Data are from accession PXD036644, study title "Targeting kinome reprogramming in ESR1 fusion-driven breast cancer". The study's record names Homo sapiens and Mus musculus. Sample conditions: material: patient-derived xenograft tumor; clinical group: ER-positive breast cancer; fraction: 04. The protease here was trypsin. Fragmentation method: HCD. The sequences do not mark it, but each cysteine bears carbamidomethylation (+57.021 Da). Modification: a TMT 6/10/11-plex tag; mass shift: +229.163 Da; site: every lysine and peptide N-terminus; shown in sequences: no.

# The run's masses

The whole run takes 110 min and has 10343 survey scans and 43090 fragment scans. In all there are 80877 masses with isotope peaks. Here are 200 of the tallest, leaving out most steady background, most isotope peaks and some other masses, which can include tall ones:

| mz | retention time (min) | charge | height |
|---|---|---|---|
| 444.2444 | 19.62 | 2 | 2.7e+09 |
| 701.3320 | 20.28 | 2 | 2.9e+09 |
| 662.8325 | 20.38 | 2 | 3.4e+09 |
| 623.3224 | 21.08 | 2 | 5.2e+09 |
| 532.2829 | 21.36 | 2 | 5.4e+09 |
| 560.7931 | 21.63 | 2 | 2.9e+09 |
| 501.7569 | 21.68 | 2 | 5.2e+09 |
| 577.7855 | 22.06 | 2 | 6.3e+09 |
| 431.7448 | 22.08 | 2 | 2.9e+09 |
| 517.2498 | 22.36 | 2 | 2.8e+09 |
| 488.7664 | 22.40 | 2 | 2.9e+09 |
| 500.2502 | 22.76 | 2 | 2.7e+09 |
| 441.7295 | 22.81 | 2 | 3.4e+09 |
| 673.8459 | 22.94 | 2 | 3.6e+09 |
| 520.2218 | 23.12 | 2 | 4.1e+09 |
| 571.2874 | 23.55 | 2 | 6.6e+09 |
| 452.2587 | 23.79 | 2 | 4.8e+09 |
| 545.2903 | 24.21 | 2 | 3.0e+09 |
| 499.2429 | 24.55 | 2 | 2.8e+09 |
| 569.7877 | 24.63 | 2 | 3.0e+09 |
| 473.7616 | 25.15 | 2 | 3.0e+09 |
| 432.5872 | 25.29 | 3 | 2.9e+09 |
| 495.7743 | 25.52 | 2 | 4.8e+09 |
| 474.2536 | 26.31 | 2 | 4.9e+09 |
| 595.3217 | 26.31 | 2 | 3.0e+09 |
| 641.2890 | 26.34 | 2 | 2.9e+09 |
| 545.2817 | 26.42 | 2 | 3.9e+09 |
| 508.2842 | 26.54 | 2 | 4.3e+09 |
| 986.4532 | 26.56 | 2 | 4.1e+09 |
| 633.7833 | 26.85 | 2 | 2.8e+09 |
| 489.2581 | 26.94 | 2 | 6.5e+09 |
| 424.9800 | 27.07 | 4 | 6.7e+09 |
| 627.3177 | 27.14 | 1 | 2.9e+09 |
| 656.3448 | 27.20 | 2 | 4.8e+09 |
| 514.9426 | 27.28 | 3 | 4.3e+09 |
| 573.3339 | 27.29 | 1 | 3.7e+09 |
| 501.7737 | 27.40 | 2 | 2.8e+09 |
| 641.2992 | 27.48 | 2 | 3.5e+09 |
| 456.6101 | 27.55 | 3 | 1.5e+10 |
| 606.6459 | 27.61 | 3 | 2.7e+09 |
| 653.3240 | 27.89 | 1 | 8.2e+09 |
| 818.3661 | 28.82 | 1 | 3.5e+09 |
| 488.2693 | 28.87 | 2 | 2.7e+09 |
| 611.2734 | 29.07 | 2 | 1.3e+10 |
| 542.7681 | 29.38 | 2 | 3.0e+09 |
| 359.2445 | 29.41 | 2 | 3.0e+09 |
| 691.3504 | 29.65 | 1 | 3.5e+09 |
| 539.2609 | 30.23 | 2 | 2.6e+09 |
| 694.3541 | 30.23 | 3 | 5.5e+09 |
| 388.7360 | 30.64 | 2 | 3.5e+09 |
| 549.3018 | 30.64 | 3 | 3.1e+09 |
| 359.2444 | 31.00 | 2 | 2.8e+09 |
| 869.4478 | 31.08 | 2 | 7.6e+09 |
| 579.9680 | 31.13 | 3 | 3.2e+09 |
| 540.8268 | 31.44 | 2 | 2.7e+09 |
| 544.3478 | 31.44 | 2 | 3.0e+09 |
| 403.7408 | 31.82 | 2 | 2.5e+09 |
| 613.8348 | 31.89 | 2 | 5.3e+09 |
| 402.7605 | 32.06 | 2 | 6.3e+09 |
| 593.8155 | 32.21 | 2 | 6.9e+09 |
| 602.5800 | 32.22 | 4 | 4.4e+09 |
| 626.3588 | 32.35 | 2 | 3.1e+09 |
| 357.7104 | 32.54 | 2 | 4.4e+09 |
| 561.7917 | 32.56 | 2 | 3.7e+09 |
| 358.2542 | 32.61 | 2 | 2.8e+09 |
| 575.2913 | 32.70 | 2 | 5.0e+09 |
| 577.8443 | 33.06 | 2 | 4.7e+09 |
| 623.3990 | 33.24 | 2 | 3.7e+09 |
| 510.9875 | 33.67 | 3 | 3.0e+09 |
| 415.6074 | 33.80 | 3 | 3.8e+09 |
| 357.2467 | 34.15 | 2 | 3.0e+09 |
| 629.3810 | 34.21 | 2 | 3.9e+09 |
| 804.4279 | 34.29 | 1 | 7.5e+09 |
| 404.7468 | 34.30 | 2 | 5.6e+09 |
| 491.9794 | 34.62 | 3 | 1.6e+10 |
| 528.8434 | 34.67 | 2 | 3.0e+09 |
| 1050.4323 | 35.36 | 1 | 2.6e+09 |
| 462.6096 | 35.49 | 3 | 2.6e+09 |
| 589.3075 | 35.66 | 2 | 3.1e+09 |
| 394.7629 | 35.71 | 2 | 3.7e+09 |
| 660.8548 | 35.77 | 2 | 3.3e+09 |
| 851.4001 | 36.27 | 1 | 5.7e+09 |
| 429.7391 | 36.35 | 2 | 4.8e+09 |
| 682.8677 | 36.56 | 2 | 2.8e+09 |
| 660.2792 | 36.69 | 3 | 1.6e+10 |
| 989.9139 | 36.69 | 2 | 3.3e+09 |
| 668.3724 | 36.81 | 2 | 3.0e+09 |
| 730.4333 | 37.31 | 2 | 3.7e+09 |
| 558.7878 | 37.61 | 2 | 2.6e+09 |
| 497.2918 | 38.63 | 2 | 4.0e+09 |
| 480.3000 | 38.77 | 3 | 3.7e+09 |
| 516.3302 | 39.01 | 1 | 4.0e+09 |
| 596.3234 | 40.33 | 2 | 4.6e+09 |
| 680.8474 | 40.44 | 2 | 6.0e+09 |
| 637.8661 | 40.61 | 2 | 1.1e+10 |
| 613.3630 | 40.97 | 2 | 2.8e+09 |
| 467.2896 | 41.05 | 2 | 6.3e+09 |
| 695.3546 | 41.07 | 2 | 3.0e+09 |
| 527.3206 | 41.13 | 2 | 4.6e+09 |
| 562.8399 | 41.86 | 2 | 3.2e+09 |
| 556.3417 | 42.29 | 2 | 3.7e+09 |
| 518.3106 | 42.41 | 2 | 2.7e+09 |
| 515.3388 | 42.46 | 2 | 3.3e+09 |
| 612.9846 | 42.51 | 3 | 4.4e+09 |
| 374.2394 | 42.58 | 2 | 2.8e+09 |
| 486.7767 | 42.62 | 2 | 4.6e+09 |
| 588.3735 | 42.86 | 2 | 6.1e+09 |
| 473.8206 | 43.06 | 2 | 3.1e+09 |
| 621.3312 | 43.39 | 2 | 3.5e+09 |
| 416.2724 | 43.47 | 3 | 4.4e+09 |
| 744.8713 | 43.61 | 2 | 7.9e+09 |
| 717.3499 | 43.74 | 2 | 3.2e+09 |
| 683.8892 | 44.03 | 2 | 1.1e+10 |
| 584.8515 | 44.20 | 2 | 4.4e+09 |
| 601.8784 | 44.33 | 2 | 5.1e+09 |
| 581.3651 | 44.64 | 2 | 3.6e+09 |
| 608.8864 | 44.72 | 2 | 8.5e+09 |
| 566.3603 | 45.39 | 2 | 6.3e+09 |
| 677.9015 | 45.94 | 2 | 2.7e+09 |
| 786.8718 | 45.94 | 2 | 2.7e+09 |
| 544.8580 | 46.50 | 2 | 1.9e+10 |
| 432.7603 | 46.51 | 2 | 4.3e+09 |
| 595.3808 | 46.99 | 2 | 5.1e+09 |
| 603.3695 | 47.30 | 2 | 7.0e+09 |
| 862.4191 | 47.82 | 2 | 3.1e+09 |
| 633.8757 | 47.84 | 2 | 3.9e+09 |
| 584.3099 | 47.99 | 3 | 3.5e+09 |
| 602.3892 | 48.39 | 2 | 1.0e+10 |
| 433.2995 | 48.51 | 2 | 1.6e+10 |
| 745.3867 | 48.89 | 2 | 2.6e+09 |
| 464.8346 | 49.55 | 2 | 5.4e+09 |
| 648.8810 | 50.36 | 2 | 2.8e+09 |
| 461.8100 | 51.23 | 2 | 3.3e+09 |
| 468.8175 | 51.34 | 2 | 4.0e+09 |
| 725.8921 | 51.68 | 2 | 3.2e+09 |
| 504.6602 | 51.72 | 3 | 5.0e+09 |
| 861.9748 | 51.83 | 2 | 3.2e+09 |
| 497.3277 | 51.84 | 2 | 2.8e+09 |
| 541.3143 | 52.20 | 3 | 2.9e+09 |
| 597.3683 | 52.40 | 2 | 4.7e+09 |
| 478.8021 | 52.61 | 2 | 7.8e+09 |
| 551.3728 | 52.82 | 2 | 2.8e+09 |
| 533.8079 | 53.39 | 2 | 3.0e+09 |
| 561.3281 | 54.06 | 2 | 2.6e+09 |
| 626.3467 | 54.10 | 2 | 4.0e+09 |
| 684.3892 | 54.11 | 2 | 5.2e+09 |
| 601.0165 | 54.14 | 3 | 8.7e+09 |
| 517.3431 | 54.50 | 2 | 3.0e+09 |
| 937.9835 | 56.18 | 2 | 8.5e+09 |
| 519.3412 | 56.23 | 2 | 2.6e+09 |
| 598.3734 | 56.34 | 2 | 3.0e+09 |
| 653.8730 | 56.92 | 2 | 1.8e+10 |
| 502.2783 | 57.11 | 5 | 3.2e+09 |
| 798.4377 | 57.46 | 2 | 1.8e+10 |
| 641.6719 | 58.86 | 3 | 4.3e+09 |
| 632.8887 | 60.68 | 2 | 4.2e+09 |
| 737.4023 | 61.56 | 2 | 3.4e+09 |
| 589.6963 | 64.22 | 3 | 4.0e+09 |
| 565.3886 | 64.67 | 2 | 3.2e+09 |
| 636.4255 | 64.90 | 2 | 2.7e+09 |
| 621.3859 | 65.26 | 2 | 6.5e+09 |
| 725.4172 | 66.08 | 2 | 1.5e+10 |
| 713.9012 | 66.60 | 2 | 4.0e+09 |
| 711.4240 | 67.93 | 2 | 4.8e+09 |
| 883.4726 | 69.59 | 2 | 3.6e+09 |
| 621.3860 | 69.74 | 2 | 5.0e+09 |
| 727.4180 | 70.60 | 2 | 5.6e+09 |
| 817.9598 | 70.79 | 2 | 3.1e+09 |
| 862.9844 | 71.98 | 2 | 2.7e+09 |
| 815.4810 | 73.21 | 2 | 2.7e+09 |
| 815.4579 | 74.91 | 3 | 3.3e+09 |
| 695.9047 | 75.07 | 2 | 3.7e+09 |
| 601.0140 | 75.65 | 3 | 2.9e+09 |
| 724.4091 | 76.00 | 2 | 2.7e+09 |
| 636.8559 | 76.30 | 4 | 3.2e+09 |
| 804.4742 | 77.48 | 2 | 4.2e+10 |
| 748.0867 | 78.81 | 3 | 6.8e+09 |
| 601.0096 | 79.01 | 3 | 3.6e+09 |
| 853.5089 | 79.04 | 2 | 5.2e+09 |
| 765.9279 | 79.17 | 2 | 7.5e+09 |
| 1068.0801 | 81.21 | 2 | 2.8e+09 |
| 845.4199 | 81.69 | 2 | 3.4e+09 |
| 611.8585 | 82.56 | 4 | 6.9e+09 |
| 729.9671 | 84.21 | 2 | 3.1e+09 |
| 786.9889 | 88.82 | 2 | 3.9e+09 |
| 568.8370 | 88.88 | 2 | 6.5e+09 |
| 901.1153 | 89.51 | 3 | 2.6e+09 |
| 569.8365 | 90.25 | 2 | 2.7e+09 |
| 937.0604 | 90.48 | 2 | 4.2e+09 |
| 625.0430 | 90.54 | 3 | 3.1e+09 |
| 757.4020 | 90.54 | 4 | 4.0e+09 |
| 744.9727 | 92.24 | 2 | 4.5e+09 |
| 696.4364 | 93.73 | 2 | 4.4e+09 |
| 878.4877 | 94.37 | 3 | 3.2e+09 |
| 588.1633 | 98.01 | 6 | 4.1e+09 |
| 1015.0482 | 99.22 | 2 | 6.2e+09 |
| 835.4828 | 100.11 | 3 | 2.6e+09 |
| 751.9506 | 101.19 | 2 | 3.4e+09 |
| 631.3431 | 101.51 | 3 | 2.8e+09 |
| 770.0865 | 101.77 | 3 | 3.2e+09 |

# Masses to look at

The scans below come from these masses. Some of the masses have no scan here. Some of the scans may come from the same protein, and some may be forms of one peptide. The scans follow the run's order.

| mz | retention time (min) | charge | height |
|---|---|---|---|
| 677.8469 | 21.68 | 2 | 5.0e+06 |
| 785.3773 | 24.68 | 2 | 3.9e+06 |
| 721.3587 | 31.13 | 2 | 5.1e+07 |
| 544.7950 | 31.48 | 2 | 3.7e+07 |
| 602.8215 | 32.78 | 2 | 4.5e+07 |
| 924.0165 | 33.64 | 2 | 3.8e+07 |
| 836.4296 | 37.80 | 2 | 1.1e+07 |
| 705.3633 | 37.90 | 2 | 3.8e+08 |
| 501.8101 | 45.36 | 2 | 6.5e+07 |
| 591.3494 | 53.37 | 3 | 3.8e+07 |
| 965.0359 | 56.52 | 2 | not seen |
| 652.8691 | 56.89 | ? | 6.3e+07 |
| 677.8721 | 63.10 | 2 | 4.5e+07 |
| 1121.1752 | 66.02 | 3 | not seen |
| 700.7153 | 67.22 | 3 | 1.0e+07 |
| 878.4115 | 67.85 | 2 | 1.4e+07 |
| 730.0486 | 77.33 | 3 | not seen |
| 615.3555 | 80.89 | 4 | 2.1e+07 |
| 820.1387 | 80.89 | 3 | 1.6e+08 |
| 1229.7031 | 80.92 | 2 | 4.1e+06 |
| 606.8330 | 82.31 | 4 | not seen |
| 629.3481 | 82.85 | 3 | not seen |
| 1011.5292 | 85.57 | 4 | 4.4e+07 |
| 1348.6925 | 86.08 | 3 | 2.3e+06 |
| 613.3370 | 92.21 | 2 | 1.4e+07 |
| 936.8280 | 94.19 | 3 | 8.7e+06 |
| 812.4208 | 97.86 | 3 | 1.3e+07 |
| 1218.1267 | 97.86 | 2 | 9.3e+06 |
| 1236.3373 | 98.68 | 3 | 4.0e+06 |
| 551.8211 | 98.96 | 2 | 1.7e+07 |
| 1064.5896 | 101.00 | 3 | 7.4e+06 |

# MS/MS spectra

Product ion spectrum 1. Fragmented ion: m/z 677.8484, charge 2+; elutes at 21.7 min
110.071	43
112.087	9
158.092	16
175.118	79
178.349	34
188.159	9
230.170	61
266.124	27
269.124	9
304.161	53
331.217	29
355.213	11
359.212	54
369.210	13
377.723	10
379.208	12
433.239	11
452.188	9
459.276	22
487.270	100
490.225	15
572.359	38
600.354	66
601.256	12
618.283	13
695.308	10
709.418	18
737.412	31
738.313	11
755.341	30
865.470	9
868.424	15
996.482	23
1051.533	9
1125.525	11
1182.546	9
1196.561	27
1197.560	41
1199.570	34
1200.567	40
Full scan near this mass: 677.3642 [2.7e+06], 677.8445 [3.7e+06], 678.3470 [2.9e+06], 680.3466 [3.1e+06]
Fragment assignments: H immonium = 110.071, R-NH3 immonium = 112.087, y1-NH3 = 158.092, y1 = 175.118, whole tag = 230.170, internal HQ = 266.124, y2 = 304.161, a1 = 331.217, b1 = 359.212, b4++ = 369.210, internal QIH = 379.208, b5++ = 433.239, internal HQGE = 452.188, a2 = 459.276, b2 = 487.270, y4 = 490.225, a3 = 572.359, b3 = 600.354, y5-NH3 = 601.256, y5 = 618.283, a4 = 709.418, b4 = 737.412, y6-NH3 = 738.313, y6 = 755.341, b5 = 865.470, y7 = 868.424, y8 = 996.482, b7 = 1051.533
Sequence: EQIHQGEER, near certain
Protein: Structural maintenance of chromosomes protein 6 (SMC6, Q96SB8, Homo sapiens)

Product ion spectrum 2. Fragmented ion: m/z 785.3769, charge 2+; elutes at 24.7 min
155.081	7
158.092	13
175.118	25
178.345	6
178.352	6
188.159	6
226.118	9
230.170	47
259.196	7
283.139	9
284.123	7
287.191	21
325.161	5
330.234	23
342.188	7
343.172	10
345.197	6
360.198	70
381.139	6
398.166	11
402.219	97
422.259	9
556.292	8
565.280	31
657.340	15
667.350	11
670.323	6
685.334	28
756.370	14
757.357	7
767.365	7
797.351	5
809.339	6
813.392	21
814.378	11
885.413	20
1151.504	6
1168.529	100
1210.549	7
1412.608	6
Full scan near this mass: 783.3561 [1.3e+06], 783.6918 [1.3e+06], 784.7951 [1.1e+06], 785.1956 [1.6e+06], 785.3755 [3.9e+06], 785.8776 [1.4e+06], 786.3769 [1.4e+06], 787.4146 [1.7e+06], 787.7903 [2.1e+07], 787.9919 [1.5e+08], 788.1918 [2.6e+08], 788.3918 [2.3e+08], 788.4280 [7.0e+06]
Fragment assignments: internal PG = 155.081, y1-NH3 = 158.092, y1 = 175.118, internal PQ = 226.118, whole tag = 230.170, a1 = 259.196, internal GPQ = 283.139, internal PGE = 284.123, b1 = 287.191, y3-H2O = 342.188, y3-NH3 = 343.172, y3 = 360.198, internal PQGD = 398.166, b2 = 402.219, b4 = 556.292, a5 = 657.340, b5 = 685.334, b6 = 756.370, y7 = 757.357, y8-NH3 = 797.351, b7 = 813.392, y8 = 814.378, y9 = 885.413, y12-NH3 = 1151.504, y12 = 1168.529, b11 = 1210.549
Sequence: GDPGEAGPQGDQGR, near certain
Protein: Collagen alpha-1(VI) chain (Col6a1, Q04857, Mus musculus)

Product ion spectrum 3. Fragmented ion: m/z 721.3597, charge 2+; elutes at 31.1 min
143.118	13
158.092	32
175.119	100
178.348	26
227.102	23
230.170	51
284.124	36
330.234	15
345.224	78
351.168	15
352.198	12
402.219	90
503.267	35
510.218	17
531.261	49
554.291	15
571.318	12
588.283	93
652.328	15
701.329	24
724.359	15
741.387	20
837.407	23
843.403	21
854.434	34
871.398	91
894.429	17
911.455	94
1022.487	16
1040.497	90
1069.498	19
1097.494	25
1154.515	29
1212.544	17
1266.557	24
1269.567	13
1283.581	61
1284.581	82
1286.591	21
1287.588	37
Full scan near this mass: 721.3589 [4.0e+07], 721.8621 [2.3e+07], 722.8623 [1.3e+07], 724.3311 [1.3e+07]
Fragment assignments: y1-NH3 = 158.092, y1 = 175.119, internal P(ox)P(ox) = 227.102, whole tag = 230.170, internal GP(ox)P(ox) = 284.124, y3 = 345.224, b2 = 402.219, a3 = 503.267, internal P(ox)P(ox)GPE = 510.218, b3 = 531.261, y5-NH3 = 554.291, y5 = 571.318, b4 = 588.283, b5 = 701.329, y7-NH3 = 724.359, y7 = 741.387, y8-NH3 = 837.407, a7 = 843.403, y8 = 854.434, b7 = 871.398, y9-NH3 = 894.429, y9 = 911.455, y10-H2O = 1022.487, y10 = 1040.497, a9 = 1069.498, b9 = 1097.494, b10 = 1154.515
Sequence: GDEGP(ox)P(ox)GPEGLR, likely
Protein: Collagen alpha-1(VI) chain (Col6a1, Q04857, Mus musculus), if the peptide is right

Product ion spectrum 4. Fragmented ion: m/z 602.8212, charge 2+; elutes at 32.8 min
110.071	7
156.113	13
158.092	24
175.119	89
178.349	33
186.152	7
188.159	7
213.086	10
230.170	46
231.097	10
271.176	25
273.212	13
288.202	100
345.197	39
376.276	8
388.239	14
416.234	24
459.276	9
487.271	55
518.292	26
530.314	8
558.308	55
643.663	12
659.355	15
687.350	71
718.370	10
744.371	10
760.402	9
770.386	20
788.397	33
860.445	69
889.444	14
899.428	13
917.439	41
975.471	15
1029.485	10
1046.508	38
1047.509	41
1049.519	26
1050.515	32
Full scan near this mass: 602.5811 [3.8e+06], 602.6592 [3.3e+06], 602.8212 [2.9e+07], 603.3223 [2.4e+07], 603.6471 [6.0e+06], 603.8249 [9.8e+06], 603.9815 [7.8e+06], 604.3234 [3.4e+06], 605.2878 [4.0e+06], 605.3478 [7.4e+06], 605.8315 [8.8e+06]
Fragment assignments: y1-NH3 = 158.092, y1 = 175.119, internal ET-H2O = 213.086, whole tag = 230.170, internal ET = 231.097, y2-NH3 = 271.176, y2 = 288.202, b1 = 345.197, a2 = 388.239, b2 = 416.234, a3 = 459.276, b3 = 487.271, y4 = 518.292, a4 = 530.314, b4 = 558.308, a5 = 659.355, b5 = 687.350, y6 = 718.370, a6 = 760.402, b6-H2O = 770.386, b6 = 788.397, y8 = 860.445, a7 = 889.444, b7-H2O = 899.428, b7 = 917.439
Sequence: DAAAETELR, near certain
Protein: TBC1 domain family member 30 (TBC1D30, Q9Y2I9, Homo sapiens)

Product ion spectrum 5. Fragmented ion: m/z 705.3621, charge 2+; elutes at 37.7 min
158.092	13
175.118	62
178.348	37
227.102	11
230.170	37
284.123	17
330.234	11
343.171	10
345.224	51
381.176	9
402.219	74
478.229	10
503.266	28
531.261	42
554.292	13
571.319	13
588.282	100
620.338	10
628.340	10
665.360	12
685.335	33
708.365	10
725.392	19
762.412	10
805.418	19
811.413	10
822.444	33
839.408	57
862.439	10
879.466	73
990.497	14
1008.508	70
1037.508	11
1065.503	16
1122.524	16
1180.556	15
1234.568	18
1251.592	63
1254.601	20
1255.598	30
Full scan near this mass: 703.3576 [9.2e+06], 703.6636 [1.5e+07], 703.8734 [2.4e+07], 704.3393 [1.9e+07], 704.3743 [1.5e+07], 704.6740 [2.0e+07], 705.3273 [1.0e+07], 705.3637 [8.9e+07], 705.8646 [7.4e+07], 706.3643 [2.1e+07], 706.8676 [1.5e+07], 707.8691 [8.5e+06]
Fragment assignments: y1-NH3 = 158.092, y1 = 175.118, internal PE = 227.102, whole tag = 230.170, internal EGP = 284.123, y3 = 345.224, internal EGPP = 381.176, b2 = 402.219, internal PPGPE = 478.229, a3 = 503.266, b3 = 531.261, y5-NH3 = 554.292, y5 = 571.319, b4 = 588.282, y6 = 628.340, b5 = 685.335, y7-NH3 = 708.365, y7 = 725.392, y8-NH3 = 805.418, a7 = 811.413, y8 = 822.444, b7 = 839.408, y9-NH3 = 862.439, y9 = 879.466, y10-H2O = 990.497, y10 = 1008.508, a9 = 1037.508, b9 = 1065.503, b10 = 1122.524
Sequence: GDEGPPGPEGLR, near certain
Protein: Collagen alpha-1(VI) chain (Col6a1, Q04857, Mus musculus)

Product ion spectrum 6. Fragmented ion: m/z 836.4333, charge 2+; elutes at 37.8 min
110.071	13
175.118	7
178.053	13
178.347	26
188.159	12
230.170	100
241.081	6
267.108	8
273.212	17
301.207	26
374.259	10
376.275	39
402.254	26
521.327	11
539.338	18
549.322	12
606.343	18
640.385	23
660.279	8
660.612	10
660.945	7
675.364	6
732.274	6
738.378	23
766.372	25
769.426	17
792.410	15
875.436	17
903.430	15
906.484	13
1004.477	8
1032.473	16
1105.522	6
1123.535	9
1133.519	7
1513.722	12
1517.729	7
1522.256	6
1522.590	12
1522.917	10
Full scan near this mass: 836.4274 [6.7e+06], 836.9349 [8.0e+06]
Fragment assignments: H immonium = 110.071, whole tag = 230.170, internal HE = 267.108, a1 = 273.212, b1 = 301.207, a2 = 374.259, y1 = 376.275, b2 = 402.254, a3 = 521.327, y2 = 539.338, b3 = 549.322, b4 = 606.343, y3 = 640.385, a5 = 738.378, b5 = 766.372, y4 = 769.426, a6 = 875.436, b6 = 903.430, y5 = 906.484, a7 = 1004.477, b7 = 1032.473, y7-H2O = 1105.522, y7 = 1123.535, b8 = 1133.519
Sequence: ATFGCHETYK, near certain
Protein: Beta-2-glycoprotein 1 (Apoh, Q01339, Mus musculus)

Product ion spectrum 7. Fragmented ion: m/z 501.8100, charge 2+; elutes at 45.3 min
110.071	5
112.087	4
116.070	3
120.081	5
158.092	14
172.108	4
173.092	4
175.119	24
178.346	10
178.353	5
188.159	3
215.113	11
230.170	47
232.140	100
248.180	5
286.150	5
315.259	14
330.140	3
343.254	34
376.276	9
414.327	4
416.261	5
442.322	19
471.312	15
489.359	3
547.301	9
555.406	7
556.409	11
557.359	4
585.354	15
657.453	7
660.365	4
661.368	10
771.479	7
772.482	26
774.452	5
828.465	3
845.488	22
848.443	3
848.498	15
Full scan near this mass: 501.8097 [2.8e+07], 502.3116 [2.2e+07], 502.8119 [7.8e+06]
Fragment assignments: R-NH3 immonium = 112.087, y1-NH3 = 158.092, y1 = 175.119, y2-NH3 = 215.113, whole tag = 230.170, y2 = 232.140, a1 = 315.259, y3-NH3 = 330.140, b1 = 343.254, a2 = 414.327, b2 = 442.322, b3 = 555.406, y6 = 660.365, b5 = 771.479
Sequence: LVITDGR, very likely
Protein: Collagen alpha-1(VI) chain (Col6a1, Q04857, Mus musculus) (or a close relative)

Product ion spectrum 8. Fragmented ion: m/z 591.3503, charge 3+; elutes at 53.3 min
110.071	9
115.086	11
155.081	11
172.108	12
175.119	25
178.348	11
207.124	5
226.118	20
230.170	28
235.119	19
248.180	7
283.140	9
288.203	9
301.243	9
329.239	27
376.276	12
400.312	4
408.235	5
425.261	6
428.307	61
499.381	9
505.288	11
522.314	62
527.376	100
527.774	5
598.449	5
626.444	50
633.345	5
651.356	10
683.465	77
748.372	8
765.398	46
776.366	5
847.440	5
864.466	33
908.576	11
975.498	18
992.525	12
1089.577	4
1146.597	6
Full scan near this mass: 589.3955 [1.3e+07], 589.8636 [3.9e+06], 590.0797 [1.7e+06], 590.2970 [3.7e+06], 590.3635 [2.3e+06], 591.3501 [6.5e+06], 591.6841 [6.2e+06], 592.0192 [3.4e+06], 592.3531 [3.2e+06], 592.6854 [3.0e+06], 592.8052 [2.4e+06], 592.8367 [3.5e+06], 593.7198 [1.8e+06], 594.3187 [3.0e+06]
Fragment assignments: H immonium = 110.071, internal GP = 155.081, y1 = 175.119, internal PH-CO = 207.124, internal PQ = 226.118, whole tag = 230.170, internal PH = 235.119, internal GPQ = 283.140, y2 = 288.203, a1 = 301.243, b1 = 329.239, a2 = 400.312, y3-NH3 = 408.235, y3 = 425.261, b2 = 428.307, a3 = 499.381, y4-NH3 = 505.288, y4 = 522.314, b3 = 527.376, a4 = 598.449, b4 = 626.444, y5-H2O = 633.345, y5 = 651.356, b5 = 683.465, y6-NH3 = 748.372, y6 = 765.398, y7-NH3 = 847.440, y7 = 864.466, b7 = 908.576, y8-NH3 = 975.498, y8 = 992.525, y9 = 1089.577, y10 = 1146.597
Sequence: VVVVGPQVNEPHIR, near certain
Protein: Collagen alpha-1(VI) chain (Col6a1, Q04857, Mus musculus)

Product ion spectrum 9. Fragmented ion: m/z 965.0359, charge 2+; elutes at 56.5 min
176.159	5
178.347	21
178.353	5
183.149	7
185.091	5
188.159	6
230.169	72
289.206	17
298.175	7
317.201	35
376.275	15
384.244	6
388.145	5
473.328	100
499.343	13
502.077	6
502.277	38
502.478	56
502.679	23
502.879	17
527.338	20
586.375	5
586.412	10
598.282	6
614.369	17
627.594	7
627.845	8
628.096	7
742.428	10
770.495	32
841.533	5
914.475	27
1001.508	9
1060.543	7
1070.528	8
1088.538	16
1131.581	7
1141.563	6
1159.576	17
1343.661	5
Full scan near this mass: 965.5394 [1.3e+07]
Fragment assignments: internal PS = 185.091, whole tag = 230.169, a1 = 289.206, internal PLS = 298.175, b1 = 317.201, y1 = 376.275, internal SQGD = 388.145, y2 = 473.328, a3 = 499.343, b3 = 527.338, a4 = 586.375, y3 = 586.412, internal PLSQGD = 598.282, b4 = 614.369, b5 = 742.428, y5 = 770.495, y6 = 841.533, b7 = 914.475, b8 = 1001.508, a9 = 1060.543, b9-H2O = 1070.528, b9 = 1088.538, a10 = 1131.581, b10-H2O = 1141.563, b10 = 1159.576, b12 = 1343.661
Sequence: SPLSQGDSSAPSLPK, near certain
Protein: CREB-binding protein (CREBBP, Q92793, Homo sapiens)

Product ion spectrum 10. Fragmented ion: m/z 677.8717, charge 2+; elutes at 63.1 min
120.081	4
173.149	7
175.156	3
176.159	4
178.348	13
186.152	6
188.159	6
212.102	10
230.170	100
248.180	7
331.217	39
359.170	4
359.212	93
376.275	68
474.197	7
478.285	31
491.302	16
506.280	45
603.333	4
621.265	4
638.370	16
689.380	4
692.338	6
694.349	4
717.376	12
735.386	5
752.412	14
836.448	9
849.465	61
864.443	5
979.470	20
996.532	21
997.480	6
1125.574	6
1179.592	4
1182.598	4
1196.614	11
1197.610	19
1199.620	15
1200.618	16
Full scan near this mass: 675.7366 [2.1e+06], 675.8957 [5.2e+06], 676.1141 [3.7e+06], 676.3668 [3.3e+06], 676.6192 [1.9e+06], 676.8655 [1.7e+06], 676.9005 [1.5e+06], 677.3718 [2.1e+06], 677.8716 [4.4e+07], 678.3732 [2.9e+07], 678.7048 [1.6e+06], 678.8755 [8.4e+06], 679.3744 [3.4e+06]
Fragment assignments: F immonium = 120.081, internal PN = 212.102, whole tag = 230.170, a1 = 331.217, internal FPN = 359.170, b1 = 359.212, y1 = 376.275, internal PNFD = 474.197, a2 = 478.285, y2 = 491.302, b2 = 506.280, b3 = 603.333, y3 = 638.370, a4 = 689.380, b4 = 717.376, y4-NH3 = 735.386, y4 = 752.412, a5 = 836.448, y5 = 849.465, b5 = 864.443, b6 = 979.470, y6 = 996.532
Sequence: EFPNFDK, near certain
Protein: SWI/SNF-related matrix-associated actin-dependent regulator of chromatin subfamily A containing DEAD/H box 1 (SMARCAD1, Q9H4L7, Homo sapiens)

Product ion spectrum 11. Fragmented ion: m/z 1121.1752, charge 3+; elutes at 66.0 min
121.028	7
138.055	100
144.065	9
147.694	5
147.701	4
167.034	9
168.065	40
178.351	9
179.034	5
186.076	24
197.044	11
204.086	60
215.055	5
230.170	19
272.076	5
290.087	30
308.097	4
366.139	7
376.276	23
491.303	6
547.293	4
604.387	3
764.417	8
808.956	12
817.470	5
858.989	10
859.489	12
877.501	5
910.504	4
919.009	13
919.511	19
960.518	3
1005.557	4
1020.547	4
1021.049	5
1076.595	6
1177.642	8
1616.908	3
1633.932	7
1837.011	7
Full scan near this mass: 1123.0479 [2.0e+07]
Fragment assignments: HexNAc fragment = 138.055, HexNAc fragment = 144.065, HexNAc-2H2O = 168.065, HexNAc-H2O = 186.076, HexNAc = 204.086, whole tag = 230.170, NeuGc-H2O = 290.087, NeuGc = 308.097, HexHexNAc = 366.139, y1 = 376.276, y2 = 491.303, y3 = 604.387, y4 = 764.417, Y0++ = 817.470, y5-H2O = 859.489, y5 = 877.501, Y1++ = 919.009, Y1++ iso1 = 919.511, y6 = 1005.557, Y2++ = 1020.547, Y2++ iso1 = 1021.049, y7 = 1076.595, y8 = 1177.642, Y0 = 1633.932, Y1 = 1837.011
Sequence: N(HexNAc3Hex5NeuGc1)ITAQICIDK with an M+1 precursor, very likely
Protein: Collagen alpha-1(VI) chain (Col6a1, Q04857, Mus musculus)

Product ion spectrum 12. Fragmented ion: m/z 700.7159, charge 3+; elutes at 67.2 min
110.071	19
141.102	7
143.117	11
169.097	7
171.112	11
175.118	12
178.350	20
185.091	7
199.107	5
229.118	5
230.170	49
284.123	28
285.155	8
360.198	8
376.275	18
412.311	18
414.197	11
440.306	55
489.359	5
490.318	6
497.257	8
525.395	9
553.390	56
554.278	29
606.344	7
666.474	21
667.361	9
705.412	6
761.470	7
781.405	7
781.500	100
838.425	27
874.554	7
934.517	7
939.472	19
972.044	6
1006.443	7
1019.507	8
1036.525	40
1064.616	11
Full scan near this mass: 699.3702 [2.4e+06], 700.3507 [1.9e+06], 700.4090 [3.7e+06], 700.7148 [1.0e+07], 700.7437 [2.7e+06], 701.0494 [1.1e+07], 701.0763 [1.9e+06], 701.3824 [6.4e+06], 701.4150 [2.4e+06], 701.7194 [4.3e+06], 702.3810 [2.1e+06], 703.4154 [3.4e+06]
Fragment assignments: H immonium = 110.071, internal PA-CO = 141.102, internal LG-CO = 143.117, internal PA = 169.097, internal LG = 171.112, y1 = 175.118, internal PT = 199.107, internal LD = 229.118, whole tag = 230.170, internal DPA = 284.123, internal GNL = 285.155, y3 = 360.198, a2 = 412.311, b2 = 440.306, y4 = 497.257, a3 = 525.395, b3 = 553.390, y5 = 554.278, b4 = 666.474, y6 = 667.361, y7 = 781.405, b5 = 781.500, y8 = 838.425, y9 = 939.472, y10-NH3 = 1019.507, y10 = 1036.525, b8 = 1064.616
Sequence: PIILDPADPTGNLGHNAR, near certain
Protein: 2'-5'-oligoadenylate synthase 3 (OAS3, Q9Y6K5, Homo sapiens)

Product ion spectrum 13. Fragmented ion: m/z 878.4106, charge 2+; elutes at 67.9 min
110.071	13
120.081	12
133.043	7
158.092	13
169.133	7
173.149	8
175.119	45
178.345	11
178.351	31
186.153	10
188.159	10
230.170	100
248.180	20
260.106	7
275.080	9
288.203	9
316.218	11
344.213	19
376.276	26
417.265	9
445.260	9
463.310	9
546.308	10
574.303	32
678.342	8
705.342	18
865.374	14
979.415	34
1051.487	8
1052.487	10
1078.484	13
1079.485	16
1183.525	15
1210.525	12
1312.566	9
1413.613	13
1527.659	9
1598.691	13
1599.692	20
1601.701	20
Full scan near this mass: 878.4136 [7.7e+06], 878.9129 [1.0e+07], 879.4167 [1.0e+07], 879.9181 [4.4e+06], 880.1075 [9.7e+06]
Fragment assignments: C(cam) immonium = 133.043, y1-NH3 = 158.092, y1 = 175.119, whole tag = 230.170, y2 = 288.203, a1 = 316.218, b1 = 344.213, a2 = 417.265, b2 = 445.260, a3 = 546.308, b3 = 574.303, y5 = 678.342, b4 = 705.342, b5 = 865.374, b6 = 979.415, y8 = 1051.487, y8 iso1 = 1052.487, b7 = 1078.484, b7 iso1 = 1079.485
Sequence: NTEMCNVMMQLR, near certain
Protein: SWI/SNF-related matrix-associated actin-dependent regulator of chromatin subfamily A containing DEAD/H box 1 (SMARCAD1, Q9H4L7, Homo sapiens)

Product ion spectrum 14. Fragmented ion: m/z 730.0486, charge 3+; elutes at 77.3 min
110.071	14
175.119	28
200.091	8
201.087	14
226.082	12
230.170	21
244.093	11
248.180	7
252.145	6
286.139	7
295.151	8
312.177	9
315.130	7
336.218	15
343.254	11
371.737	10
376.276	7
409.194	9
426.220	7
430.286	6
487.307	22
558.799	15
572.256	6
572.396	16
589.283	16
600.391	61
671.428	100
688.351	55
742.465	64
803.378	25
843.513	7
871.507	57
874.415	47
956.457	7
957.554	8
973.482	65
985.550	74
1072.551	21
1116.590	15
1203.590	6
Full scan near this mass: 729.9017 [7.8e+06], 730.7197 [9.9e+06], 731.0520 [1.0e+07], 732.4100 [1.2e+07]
Fragment assignments: H immonium = 110.071, y1 = 175.119, internal AE = 201.087, internal EN-H2O = 226.082, whole tag = 230.170, internal EN = 244.093, internal VAD = 286.139, y2 = 312.177, internal AEN = 315.130, b1 = 343.254, y3-NH3 = 409.194, y3 = 426.220, b2 = 430.286, b3 = 487.307, y4-NH3 = 572.256, a4 = 572.396, y4 = 589.283, b4 = 600.391, b5 = 671.428, y5 = 688.351, b6 = 742.465, y6 = 803.378, a7 = 843.513, b7 = 871.507, y7 = 874.415, y8-NH3 = 956.457, a8 = 957.554, y8 = 973.482, b8 = 985.550, y9 = 1072.551, b9 = 1116.590, y10 = 1203.590
Sequence: LSGIAAENMVVADVYNHR, near certain
Protein: Ubiquitin carboxyl-terminal hydrolase 4 (USP4, Q13107, Homo sapiens)

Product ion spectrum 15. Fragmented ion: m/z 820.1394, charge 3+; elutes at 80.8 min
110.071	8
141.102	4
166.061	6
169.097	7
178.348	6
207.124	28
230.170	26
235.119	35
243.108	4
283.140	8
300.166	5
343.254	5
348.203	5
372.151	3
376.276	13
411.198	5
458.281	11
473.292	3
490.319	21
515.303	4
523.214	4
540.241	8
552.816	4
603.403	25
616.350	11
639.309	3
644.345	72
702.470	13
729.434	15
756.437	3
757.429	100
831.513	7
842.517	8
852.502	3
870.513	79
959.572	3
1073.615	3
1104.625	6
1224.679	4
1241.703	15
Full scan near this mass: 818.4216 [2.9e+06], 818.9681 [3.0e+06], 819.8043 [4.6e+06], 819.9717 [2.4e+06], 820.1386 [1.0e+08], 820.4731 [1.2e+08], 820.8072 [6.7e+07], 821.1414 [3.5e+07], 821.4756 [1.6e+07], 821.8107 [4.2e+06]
Fragment assignments: H immonium = 110.071, internal PA-CO = 141.102, internal PA = 169.097, internal PH-CO = 207.124, whole tag = 230.170, internal PH = 235.119, internal NQ = 243.108, internal PAN = 283.140, b1 = 343.254, internal IPH = 348.203, internal NQE = 372.151, y1 = 376.276, internal PANQ = 411.198, b2 = 458.281, y2-NH3 = 473.292, y2 = 490.319, b3 = 515.303, internal PANQE = 540.241, b8++ = 552.816, y3 = 603.403, a4 = 616.350, internal PANQEV = 639.309, b4 = 644.345, y4 = 702.470, a5 = 729.434, b5 = 757.429, y5 = 831.513, a6 = 842.517, b6-H2O = 852.502, b6 = 870.513, y6 = 959.572, y7 = 1073.615, b8 = 1104.625, y9-NH3 = 1224.679, y9 = 1241.703
Sequence: LDGEIIPHIPANQEVLNK, near certain
Protein: Adenylosuccinate synthetase isozyme 2 (ADSS2, P30520, Homo sapiens)

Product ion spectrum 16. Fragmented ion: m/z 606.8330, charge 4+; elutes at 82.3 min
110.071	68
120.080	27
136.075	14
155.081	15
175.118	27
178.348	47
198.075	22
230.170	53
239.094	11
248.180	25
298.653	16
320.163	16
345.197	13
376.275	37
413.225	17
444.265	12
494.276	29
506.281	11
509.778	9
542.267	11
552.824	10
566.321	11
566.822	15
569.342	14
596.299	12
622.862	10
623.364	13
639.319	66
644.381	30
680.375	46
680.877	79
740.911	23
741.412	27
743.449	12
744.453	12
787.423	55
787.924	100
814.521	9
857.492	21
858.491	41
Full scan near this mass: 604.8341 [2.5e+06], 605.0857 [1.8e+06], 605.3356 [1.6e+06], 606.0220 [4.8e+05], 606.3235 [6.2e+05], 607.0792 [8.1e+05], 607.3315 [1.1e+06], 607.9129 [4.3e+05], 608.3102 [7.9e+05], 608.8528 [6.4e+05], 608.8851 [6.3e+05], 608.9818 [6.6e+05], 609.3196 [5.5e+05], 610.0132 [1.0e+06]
Fragment assignments: H immonium = 110.071, F immonium = 120.080, y1 = 175.118, whole tag = 230.170, y5++ = 320.163, b1 = 345.197, y3 = 413.225, b7++ = 509.778, y4 = 542.267, b8++ = 566.321, b8++ iso1 = 566.822, b9++ = 622.862, b9++ iso1 = 623.364, y5 = 639.319, b10++ = 680.375, b12++ = 787.423, b12++ iso1 = 787.924
Sequence: DFRPVSSIIDVDLVPETHR, near certain
Protein: Partitioning defective 6 homolog gamma (PARD6G, Q9BYG4, Homo sapiens)

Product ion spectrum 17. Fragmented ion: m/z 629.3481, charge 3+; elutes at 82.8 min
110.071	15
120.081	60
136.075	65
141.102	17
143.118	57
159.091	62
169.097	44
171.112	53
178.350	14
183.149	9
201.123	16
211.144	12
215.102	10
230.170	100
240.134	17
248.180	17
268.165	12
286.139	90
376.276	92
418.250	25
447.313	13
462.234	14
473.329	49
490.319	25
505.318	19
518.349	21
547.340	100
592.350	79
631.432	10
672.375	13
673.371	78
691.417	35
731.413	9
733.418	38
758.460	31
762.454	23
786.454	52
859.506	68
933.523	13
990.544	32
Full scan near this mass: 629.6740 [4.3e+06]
Fragment assignments: F immonium = 120.081, Y immonium = 136.075, internal GL-CO = 143.118, W immonium = 159.091, internal GL = 171.112, whole tag = 230.170, y1 = 376.276, b2 = 418.250, y2 = 490.319, y3 = 547.340, b5 = 673.371, y4 = 733.418, a6 = 758.460, b6 = 786.454, b7 = 933.523, b8 = 990.544
Sequence: STPTGLFGYWGNK, very likely
Protein: Inositol polyphosphate 5-phosphatase K (INPP5K, Q9BT40, Homo sapiens)

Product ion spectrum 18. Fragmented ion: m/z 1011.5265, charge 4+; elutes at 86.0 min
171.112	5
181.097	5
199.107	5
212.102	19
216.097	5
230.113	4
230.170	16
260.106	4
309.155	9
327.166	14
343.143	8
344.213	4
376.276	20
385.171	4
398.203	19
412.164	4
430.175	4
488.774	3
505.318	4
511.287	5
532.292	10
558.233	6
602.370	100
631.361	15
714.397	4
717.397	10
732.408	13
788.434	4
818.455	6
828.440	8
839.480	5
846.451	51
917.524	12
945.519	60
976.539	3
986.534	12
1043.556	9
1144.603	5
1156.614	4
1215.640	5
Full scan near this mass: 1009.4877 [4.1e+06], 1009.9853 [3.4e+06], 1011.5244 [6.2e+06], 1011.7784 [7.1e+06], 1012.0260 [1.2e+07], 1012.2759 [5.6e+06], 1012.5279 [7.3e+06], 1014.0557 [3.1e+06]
Fragment assignments: internal GI = 171.112, internal PT-H2O = 181.097, internal PT = 199.107, internal PN = 212.102, internal TN = 216.097, internal QT = 230.113, whole tag = 230.170, internal QM = 260.106, internal PTQ-H2O = 309.155, internal PTQ = 327.166, internal PNM = 343.143, b1 = 344.213, y1 = 376.276, internal PTAD = 385.171, internal PTQA = 398.203, internal PNMS = 430.175, y2 = 505.318, internal PTQAI = 511.287, b3 = 532.292, internal PNMSQ = 558.233, y3 = 602.370, b4 = 631.361, b5-H2O = 714.397, y4 = 717.397, b5 = 732.408, y5 = 788.434, a6 = 818.455, b6-H2O = 828.440, b6 = 846.451, a7 = 917.524, b7 = 945.519, y7 = 986.534, y8 = 1043.556, y9 = 1144.603, b9 = 1156.614, y10 = 1215.640
Sequence: NTSVTNVPNMSQMQTSVGIVPTQAIATGPTADPEK, very likely
Protein: CREB-binding protein (CREBBP, Q92793, Homo sapiens)

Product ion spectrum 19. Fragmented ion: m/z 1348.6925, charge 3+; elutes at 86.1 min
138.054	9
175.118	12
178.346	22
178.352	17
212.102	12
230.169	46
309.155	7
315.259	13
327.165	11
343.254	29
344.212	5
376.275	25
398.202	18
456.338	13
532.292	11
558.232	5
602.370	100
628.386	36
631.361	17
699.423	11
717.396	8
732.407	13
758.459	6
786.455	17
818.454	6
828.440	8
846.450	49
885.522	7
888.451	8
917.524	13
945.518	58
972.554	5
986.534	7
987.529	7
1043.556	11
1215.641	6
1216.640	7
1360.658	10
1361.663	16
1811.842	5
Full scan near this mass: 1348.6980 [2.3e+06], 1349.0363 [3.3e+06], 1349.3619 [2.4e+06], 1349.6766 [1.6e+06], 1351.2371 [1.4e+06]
Fragment assignments: internal PN = 212.102, whole tag = 230.169, internal PTQ-H2O = 309.155, internal PTQ = 327.165, b1 = 344.212, y1 = 376.275, internal PTQA = 398.202, b3 = 532.292, internal PNMSQ = 558.232, y3 = 602.370, b4 = 631.361, y4 = 717.396, b5 = 732.407, a6 = 818.454, b6-H2O = 828.440, b6 = 846.450, a7 = 917.524, b7 = 945.518, y7 = 986.534, y8 = 1043.556, y10 = 1215.641, y10 iso1 = 1216.640
Sequence: NTSVTNVPNMSQMQTSVGIVPTQAIATGPTADPEK with an M+1 precursor, long shot; alternatively NTSVTNVPN(deam)MSQMQTSVGIVPTQAIATGPTADPEK, long shot; alternatively NTSVTNVPNMSQMQTSVGIVPTQ(deam)AIATGPTADPEK, long shot; alternatively NTSVTNVPNMSQMQ(deam)TSVGIVPTQAIATGPTADPEK, long shot
The 1 Da shift has two readings: isotope or deamidation.
Protein: CREB-binding protein (CREBBP, Q92793, Homo sapiens), if the peptide is right

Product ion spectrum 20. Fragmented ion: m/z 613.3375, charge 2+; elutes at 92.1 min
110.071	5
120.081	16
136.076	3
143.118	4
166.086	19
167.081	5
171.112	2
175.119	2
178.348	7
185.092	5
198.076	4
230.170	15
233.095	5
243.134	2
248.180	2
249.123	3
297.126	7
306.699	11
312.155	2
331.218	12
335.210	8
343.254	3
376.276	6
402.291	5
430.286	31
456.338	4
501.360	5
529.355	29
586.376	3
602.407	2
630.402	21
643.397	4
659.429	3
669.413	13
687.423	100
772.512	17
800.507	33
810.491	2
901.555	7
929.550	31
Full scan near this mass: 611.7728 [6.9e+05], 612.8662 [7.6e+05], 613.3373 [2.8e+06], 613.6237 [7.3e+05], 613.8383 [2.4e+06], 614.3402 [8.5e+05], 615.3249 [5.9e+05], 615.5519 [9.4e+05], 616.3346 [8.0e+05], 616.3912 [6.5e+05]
Fragment assignments: F immonium = 120.081, internal GI-CO = 143.118, y1 = 166.086, internal GI = 171.112, whole tag = 230.170, internal IE = 243.134, y2 = 297.126, b1 = 331.218, a2 = 402.291, b2 = 430.286, a3 = 501.360, b3 = 529.355, a4 = 602.407, b4 = 630.402, a5 = 659.429, b5-H2O = 669.413, b5 = 687.423, a6 = 772.512, b6 = 800.507, a7 = 901.555, b7 = 929.550
Sequence: TVVTGIEMF, near certain
Protein: Elongation factor Tu, mitochondrial (TUFM, P49411, Homo sapiens)

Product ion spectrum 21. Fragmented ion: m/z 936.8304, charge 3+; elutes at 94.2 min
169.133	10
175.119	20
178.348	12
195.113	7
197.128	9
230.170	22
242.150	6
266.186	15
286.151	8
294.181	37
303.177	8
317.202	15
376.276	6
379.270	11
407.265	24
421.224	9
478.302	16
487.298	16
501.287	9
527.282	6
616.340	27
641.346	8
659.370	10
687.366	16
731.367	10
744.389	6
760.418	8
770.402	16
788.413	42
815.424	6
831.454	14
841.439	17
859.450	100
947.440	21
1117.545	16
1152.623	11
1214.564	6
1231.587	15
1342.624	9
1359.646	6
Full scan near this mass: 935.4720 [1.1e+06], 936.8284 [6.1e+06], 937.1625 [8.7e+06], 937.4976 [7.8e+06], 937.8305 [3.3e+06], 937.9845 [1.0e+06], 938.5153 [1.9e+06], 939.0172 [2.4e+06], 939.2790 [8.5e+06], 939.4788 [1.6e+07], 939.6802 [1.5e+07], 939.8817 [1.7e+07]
Fragment assignments: internal PV-CO = 169.133, y1 = 175.119, internal PP = 195.113, internal PV = 197.128, whole tag = 230.170, internal LQ = 242.150, y2-NH3 = 286.151, internal PPV = 294.181, y2 = 303.177, b1 = 317.202, internal PPVI = 407.265, internal PPVIA = 478.302, y4 = 487.298, b3 = 501.287, y5 = 616.340, a4 = 659.370, b4 = 687.366, y6 = 731.367, a5 = 760.418, b5-H2O = 770.402, b5 = 788.413, a6 = 831.454, b6-H2O = 841.439, b6 = 859.450, y8 = 947.440, y10 = 1117.545, b9 = 1152.623, y11-NH3 = 1214.564, y11 = 1231.587, y12-NH3 = 1342.624, y12 = 1359.646
Sequence: SPSWTAPPVIALQNGLSEDEALQR, near certain
Protein: AN1-type zinc finger protein 2B (ZFAND2B, Q8WV99, Homo sapiens)

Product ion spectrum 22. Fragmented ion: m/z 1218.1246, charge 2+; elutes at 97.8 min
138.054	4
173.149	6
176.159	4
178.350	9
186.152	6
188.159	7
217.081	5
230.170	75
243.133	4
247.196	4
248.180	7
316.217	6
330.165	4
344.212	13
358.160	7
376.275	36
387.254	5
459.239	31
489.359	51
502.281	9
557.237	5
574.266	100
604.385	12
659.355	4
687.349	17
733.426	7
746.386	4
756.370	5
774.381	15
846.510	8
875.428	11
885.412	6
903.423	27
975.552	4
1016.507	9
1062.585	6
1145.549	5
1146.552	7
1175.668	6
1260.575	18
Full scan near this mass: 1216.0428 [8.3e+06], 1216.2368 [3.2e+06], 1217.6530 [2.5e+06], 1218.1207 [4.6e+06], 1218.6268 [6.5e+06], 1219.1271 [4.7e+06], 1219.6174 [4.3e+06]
Fragment assignments: internal SE = 217.081, whole tag = 230.170, internal EL = 243.133, a1 = 316.217, internal ISE = 330.165, b1 = 344.212, internal LED = 358.160, y1 = 376.275, b2 = 459.239, y2 = 489.359, b3-NH3 = 557.237, b3 = 574.266, y3 = 604.385, a4 = 659.355, b4 = 687.349, y4 = 733.426, a5 = 746.386, b5-H2O = 756.370, b5 = 774.381, y5 = 846.510, a6 = 875.428, b6-H2O = 885.412, b6 = 903.423, y6 = 975.552, b7 = 1016.507, y7 = 1062.585, b8 = 1145.549, b8 iso1 = 1146.552, y8 = 1175.668, b9 = 1260.575
Sequence: NDDISELEDLSELEDLK, near certain
Protein: SWI/SNF-related matrix-associated actin-dependent regulator of chromatin subfamily A containing DEAD/H box 1 (SMARCAD1, Q9H4L7, Homo sapiens)

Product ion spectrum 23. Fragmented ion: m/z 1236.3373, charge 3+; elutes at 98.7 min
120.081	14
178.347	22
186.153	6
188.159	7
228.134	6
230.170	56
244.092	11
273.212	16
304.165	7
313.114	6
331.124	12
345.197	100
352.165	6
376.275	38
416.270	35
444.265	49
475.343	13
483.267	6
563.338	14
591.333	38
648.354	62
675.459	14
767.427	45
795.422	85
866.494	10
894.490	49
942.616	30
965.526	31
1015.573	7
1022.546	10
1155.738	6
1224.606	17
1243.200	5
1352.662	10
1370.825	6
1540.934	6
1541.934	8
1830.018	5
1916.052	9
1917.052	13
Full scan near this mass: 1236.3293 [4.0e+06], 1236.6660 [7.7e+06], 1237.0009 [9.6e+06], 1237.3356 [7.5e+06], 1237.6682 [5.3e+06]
Fragment assignments: F immonium = 120.081, internal LN = 228.134, whole tag = 230.170, internal DQ = 244.092, internal VFG = 304.165, internal SDQ-H2O = 313.114, internal SDQ = 331.124, b1 = 345.197, internal FGF = 352.165, y1 = 376.275, a2 = 416.270, b2 = 444.265, y2 = 475.343, a3 = 563.338, b3 = 591.333, b4 = 648.354, y4 = 675.459, a5 = 767.427, b5 = 795.422, a6 = 866.494, b6 = 894.490, y7 = 942.616, b7 = 965.526, b8 = 1022.546, y9 = 1155.738, b10 = 1224.606, b11 = 1352.662, y11 = 1370.825, y13 = 1540.934, y13 iso1 = 1541.934, y16 = 1916.052, y16 iso1 = 1917.052
Sequence: DVFGFVAGSDQLNVISCQGLSQGRPGISLVK, near certain
Protein: Collagen alpha-1(VI) chain (Col6a1, Q04857, Mus musculus)

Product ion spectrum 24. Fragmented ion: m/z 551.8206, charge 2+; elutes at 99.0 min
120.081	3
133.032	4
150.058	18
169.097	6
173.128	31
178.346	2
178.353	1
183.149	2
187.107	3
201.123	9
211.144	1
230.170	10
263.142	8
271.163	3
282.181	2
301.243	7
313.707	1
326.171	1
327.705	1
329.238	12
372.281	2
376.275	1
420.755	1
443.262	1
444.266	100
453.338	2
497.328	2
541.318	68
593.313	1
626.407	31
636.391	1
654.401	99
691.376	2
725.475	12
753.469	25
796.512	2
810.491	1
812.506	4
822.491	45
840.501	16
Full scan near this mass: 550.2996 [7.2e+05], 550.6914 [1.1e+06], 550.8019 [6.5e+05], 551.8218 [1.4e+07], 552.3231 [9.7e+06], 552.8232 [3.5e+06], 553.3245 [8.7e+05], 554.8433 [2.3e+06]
Fragment assignments: y1 = 150.058, internal VS-H2O = 169.097, internal SL-CO = 173.128, internal PL-CO = 183.149, internal VS = 187.107, internal SL = 201.123, internal PL = 211.144, whole tag = 230.170, y2 = 263.142, a1 = 301.243, internal DPL = 326.171, b1 = 329.238, b2 = 444.266, b3 = 541.318, a4 = 626.407, b4-H2O = 636.391, b4 = 654.401, a5 = 725.475, b5 = 753.469, a6 = 812.506, b6-H2O = 822.491, b6 = 840.501
Sequence: VDPLVSLM, near certain
Protein: 26S proteasome regulatory subunit 8 (PSMC5, P62195, Homo sapiens)

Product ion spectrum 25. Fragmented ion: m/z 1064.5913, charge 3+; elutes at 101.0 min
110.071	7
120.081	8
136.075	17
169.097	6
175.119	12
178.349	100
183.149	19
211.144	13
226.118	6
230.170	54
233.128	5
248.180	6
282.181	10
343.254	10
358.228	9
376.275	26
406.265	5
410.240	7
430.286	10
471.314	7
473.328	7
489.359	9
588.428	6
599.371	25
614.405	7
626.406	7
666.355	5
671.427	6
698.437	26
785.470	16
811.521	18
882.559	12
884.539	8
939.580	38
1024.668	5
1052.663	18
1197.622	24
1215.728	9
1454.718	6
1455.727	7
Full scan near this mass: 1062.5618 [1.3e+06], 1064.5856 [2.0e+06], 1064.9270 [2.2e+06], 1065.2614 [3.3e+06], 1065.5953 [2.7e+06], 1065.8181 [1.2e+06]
Fragment assignments: Y immonium = 136.075, y1 = 175.119, whole tag = 230.170, internal PIA = 282.181, b1 = 358.228, internal PIAQ = 410.240, b2 = 471.314, b3 = 599.371, y6 = 666.355, b4 = 698.437, b5 = 811.521, b6 = 882.559, b7 = 939.580, a8 = 1024.668, b8 = 1052.663, y11 = 1197.622, b9 = 1215.728, y13 = 1454.718, y13 iso1 = 1455.727
Sequence: QLQVLAGIYPIAQIQEPYTAVGYLASR, near certain
Protein: Guanine nucleotide-binding protein-like 1 (GNL1, P36915, Homo sapiens)

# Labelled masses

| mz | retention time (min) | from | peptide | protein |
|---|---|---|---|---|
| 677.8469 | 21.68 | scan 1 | EQIHQGEER | SMC6 |
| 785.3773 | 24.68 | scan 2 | GDPGEAGPQGDQGR | Col6a1 |
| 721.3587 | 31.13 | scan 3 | GDEGP(ox)P(ox)GPEGLR (uncertain) | Col6a1, if the peptide is right |
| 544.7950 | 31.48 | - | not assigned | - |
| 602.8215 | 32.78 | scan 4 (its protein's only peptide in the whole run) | DAAAETELR | TBC1D30 (rests on one peptide) |
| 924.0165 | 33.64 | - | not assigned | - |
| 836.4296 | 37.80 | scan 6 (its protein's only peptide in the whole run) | ATFGCHETYK | Apoh (rests on one peptide) |
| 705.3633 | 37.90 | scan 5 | GDEGPPGPEGLR | Col6a1 |
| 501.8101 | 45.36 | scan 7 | LVITDGR | Col6a1 (or a close relative) |
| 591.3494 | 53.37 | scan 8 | VVVVGPQVNEPHIR | Col6a1 |
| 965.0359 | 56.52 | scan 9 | SPLSQGDSSAPSLPK | CREBBP |
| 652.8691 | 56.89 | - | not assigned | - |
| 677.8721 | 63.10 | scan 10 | EFPNFDK | SMARCAD1 |
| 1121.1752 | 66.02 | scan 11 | N(HexNAc3Hex5NeuGc1)ITAQICIDK with an M+1 precursor | Col6a1 |
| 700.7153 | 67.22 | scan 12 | PIILDPADPTGNLGHNAR | OAS3 |
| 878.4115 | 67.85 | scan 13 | NTEMCNVMMQLR | SMARCAD1 |
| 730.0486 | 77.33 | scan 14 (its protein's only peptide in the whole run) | LSGIAAENMVVADVYNHR | USP4 (rests on one peptide) |
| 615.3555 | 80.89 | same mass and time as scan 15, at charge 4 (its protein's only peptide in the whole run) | LDGEIIPHIPANQEVLNK | ADSS2 (rests on one peptide) |
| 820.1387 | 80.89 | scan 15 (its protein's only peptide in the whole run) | LDGEIIPHIPANQEVLNK | ADSS2 (rests on one peptide) |
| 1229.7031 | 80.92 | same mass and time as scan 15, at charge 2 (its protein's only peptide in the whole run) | LDGEIIPHIPANQEVLNK | ADSS2 (rests on one peptide) |
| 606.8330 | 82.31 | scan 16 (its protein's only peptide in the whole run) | DFRPVSSIIDVDLVPETHR | PARD6G (rests on one peptide) |
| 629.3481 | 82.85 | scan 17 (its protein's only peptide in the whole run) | STPTGLFGYWGNK | INPP5K (rests on one peptide) |
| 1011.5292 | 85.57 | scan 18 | NTSVTNVPNMSQMQTSVGIVPTQAIATGPTADPEK | CREBBP |
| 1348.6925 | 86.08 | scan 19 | NTSVTNVPNMSQMQTSVGIVPTQAIATGPTADPEK with an M+1 precursor (only a guess) | CREBBP, if the peptide is right |
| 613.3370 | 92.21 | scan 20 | TVVTGIEMF | TUFM |
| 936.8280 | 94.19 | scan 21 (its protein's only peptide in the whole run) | SPSWTAPPVIALQNGLSEDEALQR | ZFAND2B (rests on one peptide) |
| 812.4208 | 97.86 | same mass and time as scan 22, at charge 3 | NDDISELEDLSELEDLK | SMARCAD1 |
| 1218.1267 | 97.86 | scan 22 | NDDISELEDLSELEDLK | SMARCAD1 |
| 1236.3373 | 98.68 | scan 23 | DVFGFVAGSDQLNVISCQGLSQGRPGISLVK | Col6a1 |
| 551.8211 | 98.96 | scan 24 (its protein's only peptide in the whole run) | VDPLVSLM | PSMC5 (rests on one peptide) |
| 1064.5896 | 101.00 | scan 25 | QLQVLAGIYPIAQIQEPYTAVGYLASR | GNL1 |

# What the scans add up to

- Scans 2, 5, 7, 8, 11 and 23: 6 peptides of Collagen alpha-1(VI) chain (Col6a1, Q04857, Mus musculus). These scans cover residues 442-455, 478-489, 724-730, 757-787, 801-810 and 968-981 of its 1025 residues. 1 of the peptides could also come from a close relative. Scan 3 may belong here too.
- Scans 9 and 18: 2 peptides of CREB-binding protein (CREBBP, Q92793, Homo sapiens). These scans cover residues 121-135 and 316-350 of its 2442 residues. Scan 19 may belong here too.
- Scans 10, 13 and 22: 3 peptides of SWI/SNF-related matrix-associated actin-dependent regulator of chromatin subfamily A containing DEAD/H box 1 (SMARCAD1, Q9H4L7, Homo sapiens). These scans cover residues 142-158, 262-268 and 768-779 of its 1026 residues.